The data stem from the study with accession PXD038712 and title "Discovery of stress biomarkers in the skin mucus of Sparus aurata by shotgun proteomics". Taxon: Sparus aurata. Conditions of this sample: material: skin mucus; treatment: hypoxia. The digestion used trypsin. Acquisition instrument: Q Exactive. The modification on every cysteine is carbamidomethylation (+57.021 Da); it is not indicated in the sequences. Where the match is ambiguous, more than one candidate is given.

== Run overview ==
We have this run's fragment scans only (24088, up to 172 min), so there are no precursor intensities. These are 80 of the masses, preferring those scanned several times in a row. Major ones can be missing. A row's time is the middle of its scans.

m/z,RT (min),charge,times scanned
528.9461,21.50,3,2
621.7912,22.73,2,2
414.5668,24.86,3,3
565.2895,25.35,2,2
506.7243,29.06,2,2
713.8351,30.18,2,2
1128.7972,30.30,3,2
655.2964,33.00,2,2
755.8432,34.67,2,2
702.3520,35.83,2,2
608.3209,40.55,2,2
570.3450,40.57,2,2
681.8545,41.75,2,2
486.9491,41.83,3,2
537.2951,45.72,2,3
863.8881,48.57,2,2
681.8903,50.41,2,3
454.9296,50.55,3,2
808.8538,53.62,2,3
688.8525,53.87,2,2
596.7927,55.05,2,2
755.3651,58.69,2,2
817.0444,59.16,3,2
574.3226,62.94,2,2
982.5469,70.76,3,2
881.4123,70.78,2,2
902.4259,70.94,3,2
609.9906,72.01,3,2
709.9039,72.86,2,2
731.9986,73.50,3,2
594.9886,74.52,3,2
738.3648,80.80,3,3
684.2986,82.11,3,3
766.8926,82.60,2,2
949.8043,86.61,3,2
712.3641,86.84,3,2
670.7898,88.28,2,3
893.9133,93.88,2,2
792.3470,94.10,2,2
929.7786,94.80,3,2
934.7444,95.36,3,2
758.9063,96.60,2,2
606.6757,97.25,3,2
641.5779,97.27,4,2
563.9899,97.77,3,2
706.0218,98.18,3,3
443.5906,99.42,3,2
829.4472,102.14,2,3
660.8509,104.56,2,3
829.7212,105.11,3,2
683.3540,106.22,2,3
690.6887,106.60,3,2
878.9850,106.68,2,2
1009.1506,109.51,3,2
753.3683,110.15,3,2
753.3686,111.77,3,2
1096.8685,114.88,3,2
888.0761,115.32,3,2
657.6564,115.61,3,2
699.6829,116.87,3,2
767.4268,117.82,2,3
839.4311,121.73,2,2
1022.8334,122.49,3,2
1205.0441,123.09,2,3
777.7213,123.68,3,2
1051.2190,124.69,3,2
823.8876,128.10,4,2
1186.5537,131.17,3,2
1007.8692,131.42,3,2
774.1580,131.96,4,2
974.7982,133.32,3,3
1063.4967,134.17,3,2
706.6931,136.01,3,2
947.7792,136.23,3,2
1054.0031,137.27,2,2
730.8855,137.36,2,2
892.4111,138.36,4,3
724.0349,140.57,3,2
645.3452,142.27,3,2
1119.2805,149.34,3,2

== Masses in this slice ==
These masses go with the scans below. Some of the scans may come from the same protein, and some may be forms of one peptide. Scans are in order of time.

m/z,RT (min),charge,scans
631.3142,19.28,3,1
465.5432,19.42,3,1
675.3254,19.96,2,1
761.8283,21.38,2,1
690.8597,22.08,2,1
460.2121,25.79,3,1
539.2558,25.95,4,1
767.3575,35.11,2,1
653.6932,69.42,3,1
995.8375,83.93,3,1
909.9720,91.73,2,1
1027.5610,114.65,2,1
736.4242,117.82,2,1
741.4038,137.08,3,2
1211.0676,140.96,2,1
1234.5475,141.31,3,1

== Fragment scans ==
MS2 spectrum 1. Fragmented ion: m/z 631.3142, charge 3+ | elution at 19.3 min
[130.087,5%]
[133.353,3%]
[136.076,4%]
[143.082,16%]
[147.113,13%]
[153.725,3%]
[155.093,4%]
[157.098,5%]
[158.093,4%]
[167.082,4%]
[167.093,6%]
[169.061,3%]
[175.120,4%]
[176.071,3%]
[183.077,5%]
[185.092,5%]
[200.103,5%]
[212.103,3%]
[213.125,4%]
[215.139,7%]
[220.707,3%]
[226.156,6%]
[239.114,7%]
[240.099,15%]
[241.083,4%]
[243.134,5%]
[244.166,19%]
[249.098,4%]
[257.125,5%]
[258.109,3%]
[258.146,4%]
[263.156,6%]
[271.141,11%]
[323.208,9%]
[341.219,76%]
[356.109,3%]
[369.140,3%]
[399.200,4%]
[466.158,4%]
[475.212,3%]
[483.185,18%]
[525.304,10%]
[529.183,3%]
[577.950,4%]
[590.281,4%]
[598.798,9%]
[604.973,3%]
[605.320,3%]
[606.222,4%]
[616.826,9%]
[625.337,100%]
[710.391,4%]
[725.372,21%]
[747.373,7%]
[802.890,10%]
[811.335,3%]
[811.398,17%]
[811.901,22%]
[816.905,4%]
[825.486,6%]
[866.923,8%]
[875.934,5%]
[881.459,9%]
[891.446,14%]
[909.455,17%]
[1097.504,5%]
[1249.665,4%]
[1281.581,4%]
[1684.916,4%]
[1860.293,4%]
Fragment assignments:
147.113	y1 +K
244.166	y2 +P
341.219	y3 +P
525.304	y5 +PS
263.156	y5^2
710.391	y7 +GQ
1249.665	y12
625.337	y12^2
747.373	y14^2 +ED
811.398	y15^2 +Q
143.082	b2 +AA
271.141	b3 +Q
399.200	b4 +Q
130.087	y1-17
226.156	y2-18
323.208	y3-18
616.826	y12-17^2
802.890	y15-17^2
866.923	y16-17^2
157.098	int PS-28
167.082	int PS-18
185.092	int PS
200.103	int AQ
240.099	int QE-18
257.125	int QQ
258.109	int QE
811.901	y15^2 iso1
Peptide call: AAQQEDPRASQGQPSPPK
Certainty: very strong, 99%

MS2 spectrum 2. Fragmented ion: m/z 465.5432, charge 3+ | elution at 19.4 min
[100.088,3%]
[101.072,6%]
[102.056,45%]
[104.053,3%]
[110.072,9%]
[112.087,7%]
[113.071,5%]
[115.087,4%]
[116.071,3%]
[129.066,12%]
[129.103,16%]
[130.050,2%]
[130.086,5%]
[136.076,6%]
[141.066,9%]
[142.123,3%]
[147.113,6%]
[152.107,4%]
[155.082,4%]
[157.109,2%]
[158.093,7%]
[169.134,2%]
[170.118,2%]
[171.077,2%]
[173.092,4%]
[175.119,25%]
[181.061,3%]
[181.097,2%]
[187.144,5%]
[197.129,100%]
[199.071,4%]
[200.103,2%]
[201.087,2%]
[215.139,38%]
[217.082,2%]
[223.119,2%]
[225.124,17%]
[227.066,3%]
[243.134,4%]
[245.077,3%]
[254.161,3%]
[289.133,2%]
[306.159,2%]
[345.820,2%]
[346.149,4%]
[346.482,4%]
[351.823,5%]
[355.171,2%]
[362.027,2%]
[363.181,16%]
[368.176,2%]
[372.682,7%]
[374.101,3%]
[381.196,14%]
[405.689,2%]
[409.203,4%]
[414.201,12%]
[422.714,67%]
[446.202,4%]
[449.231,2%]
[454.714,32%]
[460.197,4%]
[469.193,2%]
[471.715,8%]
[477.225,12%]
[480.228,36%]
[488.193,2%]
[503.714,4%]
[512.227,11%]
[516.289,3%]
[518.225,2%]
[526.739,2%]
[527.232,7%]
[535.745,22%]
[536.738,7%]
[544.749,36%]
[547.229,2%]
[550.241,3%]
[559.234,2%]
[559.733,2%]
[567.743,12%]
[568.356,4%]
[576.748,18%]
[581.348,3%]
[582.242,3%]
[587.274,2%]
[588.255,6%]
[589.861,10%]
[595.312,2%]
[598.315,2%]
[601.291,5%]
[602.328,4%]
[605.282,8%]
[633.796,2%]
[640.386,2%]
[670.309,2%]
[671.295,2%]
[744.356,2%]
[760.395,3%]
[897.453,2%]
Fragment assignments:
175.119	y1 +R
306.159	y2 +M
363.181	y3 +G
477.225	y4 +N
605.282	y5 +Q
381.196	y6^2 +R
454.714	y7^2 +M[+15.9949]
512.227	y8^2 +D
576.748	y9^2 +E
243.134	b2 +EL
157.109	y1-18
158.093	y1-17
289.133	y2-17
460.197	y4-17
588.255	y5-17
744.356	y6-17
372.682	y6-17^2
422.714	y7-64^2
446.202	y7-17^2
480.228	y8-64^2
503.714	y8-17^2
544.749	y9-64^2
567.743	y9-18^2
225.124	b2-18
469.193	b4-18
102.056	a1
215.139	a2
547.229	int DM[+15.9949]RQ
101.072	imm Q
104.053	imm M
112.087	imm R-17
Peptide call: ELEDM[+15.9949]RQNGMR
Certainty: very strong, 99%

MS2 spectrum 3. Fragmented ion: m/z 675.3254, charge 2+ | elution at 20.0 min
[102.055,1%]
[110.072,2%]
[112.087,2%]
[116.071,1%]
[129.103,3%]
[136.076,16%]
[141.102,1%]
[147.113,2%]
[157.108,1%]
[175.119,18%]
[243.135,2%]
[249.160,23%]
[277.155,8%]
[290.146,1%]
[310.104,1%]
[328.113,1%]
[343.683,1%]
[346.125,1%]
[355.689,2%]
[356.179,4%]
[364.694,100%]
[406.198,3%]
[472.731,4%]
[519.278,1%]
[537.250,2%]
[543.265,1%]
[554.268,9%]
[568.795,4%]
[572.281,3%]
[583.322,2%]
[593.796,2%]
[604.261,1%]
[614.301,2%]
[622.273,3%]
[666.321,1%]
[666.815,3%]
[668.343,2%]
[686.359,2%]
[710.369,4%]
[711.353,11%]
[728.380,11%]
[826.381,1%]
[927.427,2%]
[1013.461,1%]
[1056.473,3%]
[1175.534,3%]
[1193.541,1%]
Fragment assignments:
175.119	y1 +R
290.146	y2 +D
728.380	y6
364.694	y6^2
472.731	y8^2 +TD
537.250	y9^2 +E
593.796	y10^2 +I
277.155	b2 +YI
406.198	b3 +E
622.273	b5 +TD
1175.534	b10
157.108	y1-18
543.265	y4-17
614.301	y5-17
710.369	y6-18
711.353	y6-17
355.689	y6-18^2
356.179	y6-17^2
826.381	y7-17
927.427	y8-17
1056.473	y9-17
604.261	b5-18
249.160	a2
666.321	prec-18^2
666.815	prec-17^2
243.135	int IE
328.113	int ETD-18
346.125	int ETD
554.268	int PANRD
102.055	imm E
112.087	imm R-17
136.076	imm Y
Peptide call: YIETDPANRDR
Certainty: very strong, 99%

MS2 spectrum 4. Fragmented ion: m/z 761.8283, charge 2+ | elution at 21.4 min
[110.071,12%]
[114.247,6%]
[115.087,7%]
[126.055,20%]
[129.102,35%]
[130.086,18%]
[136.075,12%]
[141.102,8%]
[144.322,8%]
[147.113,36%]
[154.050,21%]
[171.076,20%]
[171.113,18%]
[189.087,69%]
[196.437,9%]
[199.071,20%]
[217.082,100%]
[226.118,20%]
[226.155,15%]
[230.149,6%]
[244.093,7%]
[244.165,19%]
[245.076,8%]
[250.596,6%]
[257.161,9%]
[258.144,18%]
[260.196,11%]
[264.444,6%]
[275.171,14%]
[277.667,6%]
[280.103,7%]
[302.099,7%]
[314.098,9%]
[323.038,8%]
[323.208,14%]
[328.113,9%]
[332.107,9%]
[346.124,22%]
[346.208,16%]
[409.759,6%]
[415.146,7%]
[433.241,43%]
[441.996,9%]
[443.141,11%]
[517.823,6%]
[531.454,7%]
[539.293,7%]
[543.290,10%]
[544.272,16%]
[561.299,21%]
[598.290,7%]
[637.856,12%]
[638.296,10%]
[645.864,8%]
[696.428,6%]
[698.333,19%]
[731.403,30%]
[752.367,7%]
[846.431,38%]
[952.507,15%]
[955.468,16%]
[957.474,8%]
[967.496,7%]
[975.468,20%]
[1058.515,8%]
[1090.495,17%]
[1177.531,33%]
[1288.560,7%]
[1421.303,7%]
Fragment assignments:
147.113	y1 +K
275.171	y2 +Q
346.208	y3 +A
433.241	y4 +S
561.299	y5 +Q
731.403	y7 +GL
846.431	y8 +D
975.468	y9 +E
1090.495	y10 +D
1177.531	y11 +S
217.082	b2 +SE
346.124	b3 +E
129.102	y1-18
130.086	y1-17
257.161	y2-18
258.144	y2-17
543.290	y5-18
544.272	y5-17
1288.560	y12-18
199.071	b2-18
328.113	b3-18
415.146	b4-18
189.087	a2
171.113	int GL
245.076	int DE
302.099	int EDG
314.098	int ESD-18
332.107	int ESD
Peptide call: SEESDEDGLQSAQK
Certainty: very strong, 99%

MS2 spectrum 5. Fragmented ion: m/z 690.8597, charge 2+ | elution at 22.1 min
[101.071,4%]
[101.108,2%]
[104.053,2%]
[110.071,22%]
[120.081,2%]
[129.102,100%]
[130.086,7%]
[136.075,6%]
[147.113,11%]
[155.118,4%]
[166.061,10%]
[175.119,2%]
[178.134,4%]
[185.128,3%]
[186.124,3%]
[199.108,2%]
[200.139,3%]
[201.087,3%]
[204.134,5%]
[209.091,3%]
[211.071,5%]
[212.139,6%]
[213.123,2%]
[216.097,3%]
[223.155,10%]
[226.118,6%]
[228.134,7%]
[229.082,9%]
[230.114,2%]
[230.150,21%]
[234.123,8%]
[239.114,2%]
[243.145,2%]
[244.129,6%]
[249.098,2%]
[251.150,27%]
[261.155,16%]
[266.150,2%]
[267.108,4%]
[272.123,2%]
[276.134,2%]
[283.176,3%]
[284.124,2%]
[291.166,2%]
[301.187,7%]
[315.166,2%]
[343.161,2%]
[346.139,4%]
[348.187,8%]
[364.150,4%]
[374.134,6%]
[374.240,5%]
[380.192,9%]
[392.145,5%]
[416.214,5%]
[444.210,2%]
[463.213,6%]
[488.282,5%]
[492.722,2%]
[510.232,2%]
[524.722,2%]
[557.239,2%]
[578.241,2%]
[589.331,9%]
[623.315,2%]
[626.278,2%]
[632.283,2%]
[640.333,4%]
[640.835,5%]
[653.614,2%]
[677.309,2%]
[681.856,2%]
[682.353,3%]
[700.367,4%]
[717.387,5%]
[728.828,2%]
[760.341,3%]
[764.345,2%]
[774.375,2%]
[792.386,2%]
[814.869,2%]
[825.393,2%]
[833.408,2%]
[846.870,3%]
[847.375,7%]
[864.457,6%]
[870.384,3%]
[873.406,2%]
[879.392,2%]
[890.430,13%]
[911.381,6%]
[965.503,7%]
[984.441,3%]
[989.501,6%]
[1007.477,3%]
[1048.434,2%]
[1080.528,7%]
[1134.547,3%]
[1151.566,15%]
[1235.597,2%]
Fragment assignments:
147.113	y1 +K
261.155	y2 +N
374.240	y3 +I
488.282	y4 +N
589.331	y5 +T
717.387	y6 +Q
864.457	y7 +F
965.503	y8 +T
1080.528	y9 +D
1151.566	y10 +A
640.333	y11^2 +K
230.150	b2 +TK
301.187	b3 +A
416.214	b4 +D
792.386	b7 +TFQ
1007.477	b9 +TN
129.102	y1-18
130.086	y1-17
243.145	y2-18
244.129	y2-17
700.367	y6-17
1134.547	y10-17
212.139	b2-18
213.123	b2-17
283.176	b3-18
774.375	b7-18
681.856	prec-18^2
315.166	int KAD
346.139	int DTF-18
364.150	int DTF
101.071	imm Q
101.108	imm K
120.081	imm F
640.835	y11^2 iso1
Peptide call: TKADTFQTNINK
Certainty: very strong, 99%
Another precursor seems to contribute: LHETAAMAAQHSM[+15.9949]VDDGSGK, 3+, precursor 691.31. Ions: y2 204.134, b2 251.150, y3 291.166, y4 348.187, b3 380.192, y5 463.213, y6 578.241, b6 623.315, y7 677.309, b8 825.393, y9 911.381, y10 1048.434

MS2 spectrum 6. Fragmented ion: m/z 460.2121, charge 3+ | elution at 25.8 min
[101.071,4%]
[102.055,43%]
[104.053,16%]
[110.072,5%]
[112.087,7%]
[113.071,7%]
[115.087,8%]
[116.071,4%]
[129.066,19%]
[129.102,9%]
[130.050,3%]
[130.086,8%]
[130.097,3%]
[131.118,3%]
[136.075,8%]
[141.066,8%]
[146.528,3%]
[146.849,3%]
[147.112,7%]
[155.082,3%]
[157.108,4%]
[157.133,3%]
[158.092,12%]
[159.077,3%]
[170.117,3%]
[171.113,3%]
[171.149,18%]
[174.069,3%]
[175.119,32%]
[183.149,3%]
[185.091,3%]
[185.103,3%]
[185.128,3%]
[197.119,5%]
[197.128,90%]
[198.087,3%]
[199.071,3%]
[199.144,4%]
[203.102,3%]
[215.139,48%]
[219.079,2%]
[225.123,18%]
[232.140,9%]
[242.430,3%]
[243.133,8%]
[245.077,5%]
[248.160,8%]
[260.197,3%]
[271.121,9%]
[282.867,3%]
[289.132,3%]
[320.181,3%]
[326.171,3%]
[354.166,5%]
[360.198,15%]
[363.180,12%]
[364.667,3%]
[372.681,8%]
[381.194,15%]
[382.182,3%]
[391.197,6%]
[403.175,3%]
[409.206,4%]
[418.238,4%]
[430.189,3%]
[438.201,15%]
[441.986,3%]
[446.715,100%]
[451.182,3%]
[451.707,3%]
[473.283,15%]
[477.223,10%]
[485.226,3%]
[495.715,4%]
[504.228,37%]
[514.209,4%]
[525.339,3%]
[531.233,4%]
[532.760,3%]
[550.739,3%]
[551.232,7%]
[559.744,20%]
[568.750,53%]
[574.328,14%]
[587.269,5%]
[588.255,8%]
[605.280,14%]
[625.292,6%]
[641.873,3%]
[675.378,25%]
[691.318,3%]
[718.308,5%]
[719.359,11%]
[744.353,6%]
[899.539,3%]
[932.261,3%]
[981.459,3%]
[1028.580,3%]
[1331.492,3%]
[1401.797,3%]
Relative to scan 2, the neutral mass is about 15.99 Da lighter. Recurring here: scan 2's b2, y1, y3, y4, y5 and y6^2. Shifted by that mass, divided by the ion's charge: scan 2's y7^2 to 446.715, y8^2 to 504.228, y9^2 to 568.750.
Fragment assignments:
175.119	y1 +R
363.180	y3 +GM
477.223	y4 +N
605.280	y5 +Q
381.194	y6^2 +R
446.715	y7^2 +M
504.228	y8^2 +D
568.750	y9^2 +E
625.292	y10^2 +L
243.133	b2 +EL
451.707	b7^2
157.108	y1-18
158.092	y1-17
289.132	y2-17
588.255	y5-17
744.353	y6-17
372.681	y6-17^2
438.201	y7-17^2
495.715	y8-17^2
559.744	y9-18^2
225.123	b2-18
354.166	b3-18
102.055	a1
215.139	a2
245.077	int ED
403.175	int DMR
531.233	int DMRQ
101.071	imm Q
104.053	imm M
112.087	imm R-17
Peptide call: ELEDMRQNGMR
Certainty: very strong, 99%

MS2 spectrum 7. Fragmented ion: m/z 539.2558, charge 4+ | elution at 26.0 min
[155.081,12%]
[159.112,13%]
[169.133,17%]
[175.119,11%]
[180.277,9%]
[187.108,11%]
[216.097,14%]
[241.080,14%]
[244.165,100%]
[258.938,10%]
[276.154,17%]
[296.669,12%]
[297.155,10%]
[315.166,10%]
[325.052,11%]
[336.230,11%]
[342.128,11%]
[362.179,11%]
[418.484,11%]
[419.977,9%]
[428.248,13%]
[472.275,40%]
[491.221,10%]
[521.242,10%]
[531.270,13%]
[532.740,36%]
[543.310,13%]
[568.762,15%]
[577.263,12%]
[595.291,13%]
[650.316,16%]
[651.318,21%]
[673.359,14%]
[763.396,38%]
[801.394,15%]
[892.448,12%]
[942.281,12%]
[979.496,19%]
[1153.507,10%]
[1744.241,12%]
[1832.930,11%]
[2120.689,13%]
Fragment assignments:
276.154	y2 +EK
472.275	y4 +PV
543.310	y5 +A
801.394	y7 +EE
595.291	b5
362.179	b6^2 +Q
491.221	b8^2 +EE
1153.507	b10 +TA
577.263	b10^2
532.740	b9-18^2
Peptide call: SRHDVQEETAAEEEAPVEK
Certainty: strong, 90%
Another precursor seems to contribute: VSQLYQDPK, 2+, precursor 539.28. Ions: b2 187.108, y2 244.165, b3 315.166, b4 428.248, y5 650.316, y6 763.396

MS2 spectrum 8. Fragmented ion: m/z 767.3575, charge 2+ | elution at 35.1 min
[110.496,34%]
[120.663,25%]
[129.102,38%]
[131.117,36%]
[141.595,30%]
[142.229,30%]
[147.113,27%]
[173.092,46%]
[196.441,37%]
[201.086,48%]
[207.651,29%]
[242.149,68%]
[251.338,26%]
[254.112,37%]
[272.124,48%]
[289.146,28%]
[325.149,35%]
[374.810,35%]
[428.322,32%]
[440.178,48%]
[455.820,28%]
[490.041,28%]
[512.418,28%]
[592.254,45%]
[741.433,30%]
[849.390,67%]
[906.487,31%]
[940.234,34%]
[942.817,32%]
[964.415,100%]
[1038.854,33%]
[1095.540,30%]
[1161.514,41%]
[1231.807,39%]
Fragment assignments:
147.113	y1 +K
592.254	y5
849.390	y8 +SGI
964.415	y9 +D
201.086	b2 +EA
272.124	b3 +A
129.102	y1-18
254.112	b3-18
325.149	b4-18
440.178	b5-17
173.092	a2
Peptide call: EAAANLDSGISDNEK
Certainty: strong, 90%

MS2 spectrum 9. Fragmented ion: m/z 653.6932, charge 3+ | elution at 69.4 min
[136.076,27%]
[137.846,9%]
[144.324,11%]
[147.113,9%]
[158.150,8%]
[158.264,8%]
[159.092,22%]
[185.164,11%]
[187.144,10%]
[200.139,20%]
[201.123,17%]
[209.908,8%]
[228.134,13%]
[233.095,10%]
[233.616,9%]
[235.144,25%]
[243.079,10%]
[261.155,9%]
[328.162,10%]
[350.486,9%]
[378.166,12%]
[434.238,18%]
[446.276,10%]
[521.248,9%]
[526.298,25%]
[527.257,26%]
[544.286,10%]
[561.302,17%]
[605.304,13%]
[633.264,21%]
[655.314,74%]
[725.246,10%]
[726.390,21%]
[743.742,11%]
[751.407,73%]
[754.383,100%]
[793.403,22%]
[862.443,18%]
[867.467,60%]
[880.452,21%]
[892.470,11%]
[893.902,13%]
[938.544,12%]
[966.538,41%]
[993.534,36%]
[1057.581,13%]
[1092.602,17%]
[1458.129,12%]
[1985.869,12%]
Fragment assignments:
147.113	y1 +K
526.298	y4 +HEL
751.407	y6 +PQ
880.452	y7 +E
993.534	y8 +L
1092.602	y9 +V
527.257	b4
655.314	b5 +Q
328.162	b5^2
754.383	b6 +V
867.467	b7 +L
434.238	b7^2
966.538	b8 +V
862.443	y7-18
726.390	a6
938.544	a8
200.139	int QV-28
228.134	int QV
605.304	int PQHEL
Peptide call: [+42.0106]-ARQEQVLVLEPQHELK
Certainty: very strong, 99%

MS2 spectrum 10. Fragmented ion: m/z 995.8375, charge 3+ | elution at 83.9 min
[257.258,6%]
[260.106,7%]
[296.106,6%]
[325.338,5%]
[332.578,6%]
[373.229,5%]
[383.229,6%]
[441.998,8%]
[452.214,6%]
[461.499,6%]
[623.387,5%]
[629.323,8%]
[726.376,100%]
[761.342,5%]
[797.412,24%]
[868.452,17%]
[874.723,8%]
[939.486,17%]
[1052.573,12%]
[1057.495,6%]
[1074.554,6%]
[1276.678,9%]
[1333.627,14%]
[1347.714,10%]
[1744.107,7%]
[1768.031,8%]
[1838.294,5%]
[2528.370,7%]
Fragment assignments:
629.323	y5
726.376	y6 +P
797.412	y7 +A
868.452	y8 +A
939.486	y9 +A
1052.573	y10 +L
260.106	b2 +MQ
1333.627	b12
383.229	int PLTA
452.214	int PPQE
Peptide call: MQQPAVHVQGQEPLTASMLAAAPPQEQK
Certainty: strong, 90%

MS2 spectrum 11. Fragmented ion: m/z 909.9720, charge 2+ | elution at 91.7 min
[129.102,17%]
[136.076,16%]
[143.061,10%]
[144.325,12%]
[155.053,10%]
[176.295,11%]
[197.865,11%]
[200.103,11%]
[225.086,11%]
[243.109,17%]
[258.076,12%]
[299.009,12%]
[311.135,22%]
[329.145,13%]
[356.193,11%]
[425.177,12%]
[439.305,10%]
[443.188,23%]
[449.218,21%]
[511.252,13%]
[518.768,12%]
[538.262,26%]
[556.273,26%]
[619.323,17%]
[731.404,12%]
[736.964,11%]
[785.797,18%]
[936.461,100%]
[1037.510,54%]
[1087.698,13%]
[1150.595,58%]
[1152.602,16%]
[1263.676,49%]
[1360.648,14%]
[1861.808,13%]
Fragment assignments:
449.218	y4
619.323	y6 +GL
936.461	y9 +PGY
1037.510	y10 +T
1150.595	y11 +I
1263.676	y12 +I
329.145	b3 +EAQ
443.188	b4 +N
556.273	b5 +I
129.102	y1-18
311.135	b3-18
425.177	b4-18
538.262	b5-18
200.103	int AQ
243.109	int QN
356.193	int QNI
136.076	imm Y
Peptide call: EAQNIIITPGYGLCAAK
Certainty: very strong, 99%

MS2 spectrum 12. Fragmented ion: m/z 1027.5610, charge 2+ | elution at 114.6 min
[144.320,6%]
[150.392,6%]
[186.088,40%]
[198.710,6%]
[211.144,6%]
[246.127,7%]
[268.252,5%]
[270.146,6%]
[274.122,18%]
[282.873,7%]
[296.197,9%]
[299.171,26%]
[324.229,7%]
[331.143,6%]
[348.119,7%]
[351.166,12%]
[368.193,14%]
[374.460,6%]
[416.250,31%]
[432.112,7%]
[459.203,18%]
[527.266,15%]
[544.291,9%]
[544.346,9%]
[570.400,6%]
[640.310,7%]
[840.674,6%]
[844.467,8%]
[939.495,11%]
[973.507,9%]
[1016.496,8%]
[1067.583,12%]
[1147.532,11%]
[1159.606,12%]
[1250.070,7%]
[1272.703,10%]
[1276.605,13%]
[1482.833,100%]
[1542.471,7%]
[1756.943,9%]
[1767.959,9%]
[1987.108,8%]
Fragment assignments:
416.250	y4
544.346	y5 +K
844.467	y7 +NW
973.507	y8 +E
1159.606	y10 +SV
1272.703	y11 +I
1482.833	y13 +PI
186.088	b2 +GQ
299.171	b3 +I
459.203	b4 +C
211.144	int LP
246.127	int IC-28
270.146	int PAT
274.122	int IC
324.229	int LPI
Peptide call: GQICLPIISVENWKPATK
Certainty: very strong, 99%

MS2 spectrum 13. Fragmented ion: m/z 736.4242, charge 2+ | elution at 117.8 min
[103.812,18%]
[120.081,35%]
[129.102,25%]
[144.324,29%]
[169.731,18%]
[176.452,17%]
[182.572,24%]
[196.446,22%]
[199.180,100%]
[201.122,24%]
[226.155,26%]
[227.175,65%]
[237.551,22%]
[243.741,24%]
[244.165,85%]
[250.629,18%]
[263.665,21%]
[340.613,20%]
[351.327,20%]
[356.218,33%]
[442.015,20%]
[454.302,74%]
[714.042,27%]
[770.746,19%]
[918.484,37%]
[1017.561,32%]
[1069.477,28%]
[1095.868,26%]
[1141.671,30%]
Fragment assignments:
244.165	y2 +PK
454.302	y4 +PL
918.484	y8
1017.561	y9 +V
227.175	b2 +LL
356.218	b3 +E
129.102	y1-18
226.155	y2-18
199.180	a2
Peptide call: LLEVVDSYVPLPK
Certainty: very strong, 99%

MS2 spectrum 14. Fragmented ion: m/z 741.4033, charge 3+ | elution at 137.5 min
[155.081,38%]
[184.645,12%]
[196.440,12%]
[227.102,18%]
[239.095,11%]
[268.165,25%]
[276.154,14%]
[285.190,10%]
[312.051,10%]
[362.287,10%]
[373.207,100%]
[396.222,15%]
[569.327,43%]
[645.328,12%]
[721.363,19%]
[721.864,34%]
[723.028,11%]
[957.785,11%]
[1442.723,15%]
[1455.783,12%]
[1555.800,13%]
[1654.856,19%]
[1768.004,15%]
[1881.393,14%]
Fragment assignments:
276.154	y2 +EK
373.207	y3 +P
569.327	y5 +PV
155.081	b2 +PG
268.165	b3 +L
396.222	b4 +Q
721.363	b12^2
227.102	int PE
Peptide call: PGLQVWRVENFDLVPVPEK
Certainty: strong, 90%

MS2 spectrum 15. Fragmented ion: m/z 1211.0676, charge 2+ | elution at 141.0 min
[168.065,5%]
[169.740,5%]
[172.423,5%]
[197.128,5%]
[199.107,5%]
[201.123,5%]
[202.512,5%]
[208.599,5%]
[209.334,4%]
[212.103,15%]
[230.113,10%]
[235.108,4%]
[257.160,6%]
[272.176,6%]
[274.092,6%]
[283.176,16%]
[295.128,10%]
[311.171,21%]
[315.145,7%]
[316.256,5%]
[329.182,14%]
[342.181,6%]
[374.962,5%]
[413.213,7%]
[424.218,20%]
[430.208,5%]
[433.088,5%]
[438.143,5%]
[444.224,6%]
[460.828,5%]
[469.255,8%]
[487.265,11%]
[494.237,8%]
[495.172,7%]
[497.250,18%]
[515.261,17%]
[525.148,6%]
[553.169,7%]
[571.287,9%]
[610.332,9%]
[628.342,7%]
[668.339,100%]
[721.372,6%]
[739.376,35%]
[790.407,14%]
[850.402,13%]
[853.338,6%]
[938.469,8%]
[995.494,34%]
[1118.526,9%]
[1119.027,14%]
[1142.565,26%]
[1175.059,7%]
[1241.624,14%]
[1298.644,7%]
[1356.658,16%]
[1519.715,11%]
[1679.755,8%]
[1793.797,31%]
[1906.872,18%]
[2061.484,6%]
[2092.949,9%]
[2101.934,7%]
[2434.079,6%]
Fragment assignments:
424.218	y4
571.287	y5 +F
668.339	y6 +P
739.376	y7 +A
938.469	y9 +AQ
995.494	y10 +G
1142.565	y11 +F
1241.624	y12 +V
1356.658	y13 +D
1519.715	y14 +Y
1679.755	y15 +C
1793.797	y16 +N
1906.872	y17 +I
2092.949	y18 +W
230.113	b3 +AGT
329.182	b4 +V
515.261	b5 +W
628.342	b6 +I
850.402	y8-17
212.103	b3-18
311.171	b4-18
497.250	b5-18
610.332	b6-18
487.265	a5
201.123	int TV
438.143	int NCY
444.224	int GTVW
553.169	int NCYD
Peptide call: AGTVWINCYDVFGAQAPFGGYK
Certainty: very strong, 99%

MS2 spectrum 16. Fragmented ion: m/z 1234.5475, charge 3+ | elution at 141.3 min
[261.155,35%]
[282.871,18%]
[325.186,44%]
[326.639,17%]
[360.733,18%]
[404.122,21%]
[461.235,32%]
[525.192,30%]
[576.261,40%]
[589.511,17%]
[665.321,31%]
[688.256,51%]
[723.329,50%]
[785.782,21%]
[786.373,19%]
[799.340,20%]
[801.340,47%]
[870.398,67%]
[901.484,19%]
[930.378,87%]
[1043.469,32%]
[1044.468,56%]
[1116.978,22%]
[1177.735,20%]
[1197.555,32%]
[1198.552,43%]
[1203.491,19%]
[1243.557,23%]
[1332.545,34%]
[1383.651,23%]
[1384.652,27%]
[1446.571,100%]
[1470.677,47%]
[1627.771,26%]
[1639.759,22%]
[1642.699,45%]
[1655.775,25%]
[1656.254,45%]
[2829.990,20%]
Fragment assignments:
261.155	y2 +NK
461.235	y4 +EA
576.261	y5 +D
723.329	y6 +F
870.398	y7 +F
1197.555	y10 +NNV
1383.651	y12 +SV
1470.677	y13 +S
1655.775	y15 +NA
525.192	b4
688.256	b5 +Y
801.340	b6 +L
930.378	b7 +E
1043.469	b8 +L
1203.491	b9 +C
1332.545	b10 +E
1446.571	b11 +N
1642.699	b13 +PV
325.186	int PVQ
404.122	int CEN
1198.552	y10 iso1
1384.652	y12 iso1
Peptide call: [+42.0106]-SEEHYLELCENPVQFENASSVNNVFFDEANK
Certainty: very strong, 99%

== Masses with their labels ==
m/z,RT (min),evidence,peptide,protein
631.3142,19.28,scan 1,AAQQEDPRASQGQPSPPK,si:ch73-173p19.1
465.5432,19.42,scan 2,ELEDM[+15.9949]RQNGMR,ube2l3a
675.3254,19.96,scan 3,YIETDPANRDR,GSN
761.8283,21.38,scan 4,SEESDEDGLQSAQK,Trichohyalin-like (A0A671TIU8)
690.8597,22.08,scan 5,TKADTFQTNINK,PSME2
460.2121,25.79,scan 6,ELEDMRQNGMR,ube2l3a
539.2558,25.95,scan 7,SRHDVQEETAAEEEAPVEK,Trichohyalin-like (A0A671TIU8)
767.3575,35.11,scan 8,EAAANLDSGISDNEK,Trichohyalin-like (A0A671TIU8)
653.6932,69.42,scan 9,[+42.0106]-ARQEQVLVLEPQHELK,VAPB
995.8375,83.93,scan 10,MQQPAVHVQGQEPLTASMLAAAPPQEQK,pabpc1a
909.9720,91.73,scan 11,EAQNIIITPGYGLCAAK,NNT
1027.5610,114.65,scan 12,GQICLPIISVENWKPATK,ube2l3a
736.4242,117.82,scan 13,LLEVVDSYVPLPK,TUFM
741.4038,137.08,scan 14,PGLQVWRVENFDLVPVPEK,GSN
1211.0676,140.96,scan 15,AGTVWINCYDVFGAQAPFGGYK,ALDH2
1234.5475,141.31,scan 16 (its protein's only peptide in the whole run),[+42.0106]-SEEHYLELCENPVQFENASSVNNVFFDEANK,RMC1 (rests on one peptide)

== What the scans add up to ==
- Scans 2, 6 and 12: 2 peptides of E2 ubiquitin-conjugating enzyme (ube2l3a, A0A671TQB6). These scans cover residues 10-20 and 83-100 of its 154 residues.
- Scans 3 and 14: 2 peptides of Gelsolin (GSN, A0A671YZN2). These scans cover residues 55-73 and 718-728 of its 770 residues.
- Scans 4, 7 and 8: 3 peptides of Trichohyalin-like (LOC115580185, A0A671TIU8). These scans cover residues 853-867, 1104-1122 and 2711-2724 of its 2747 residues.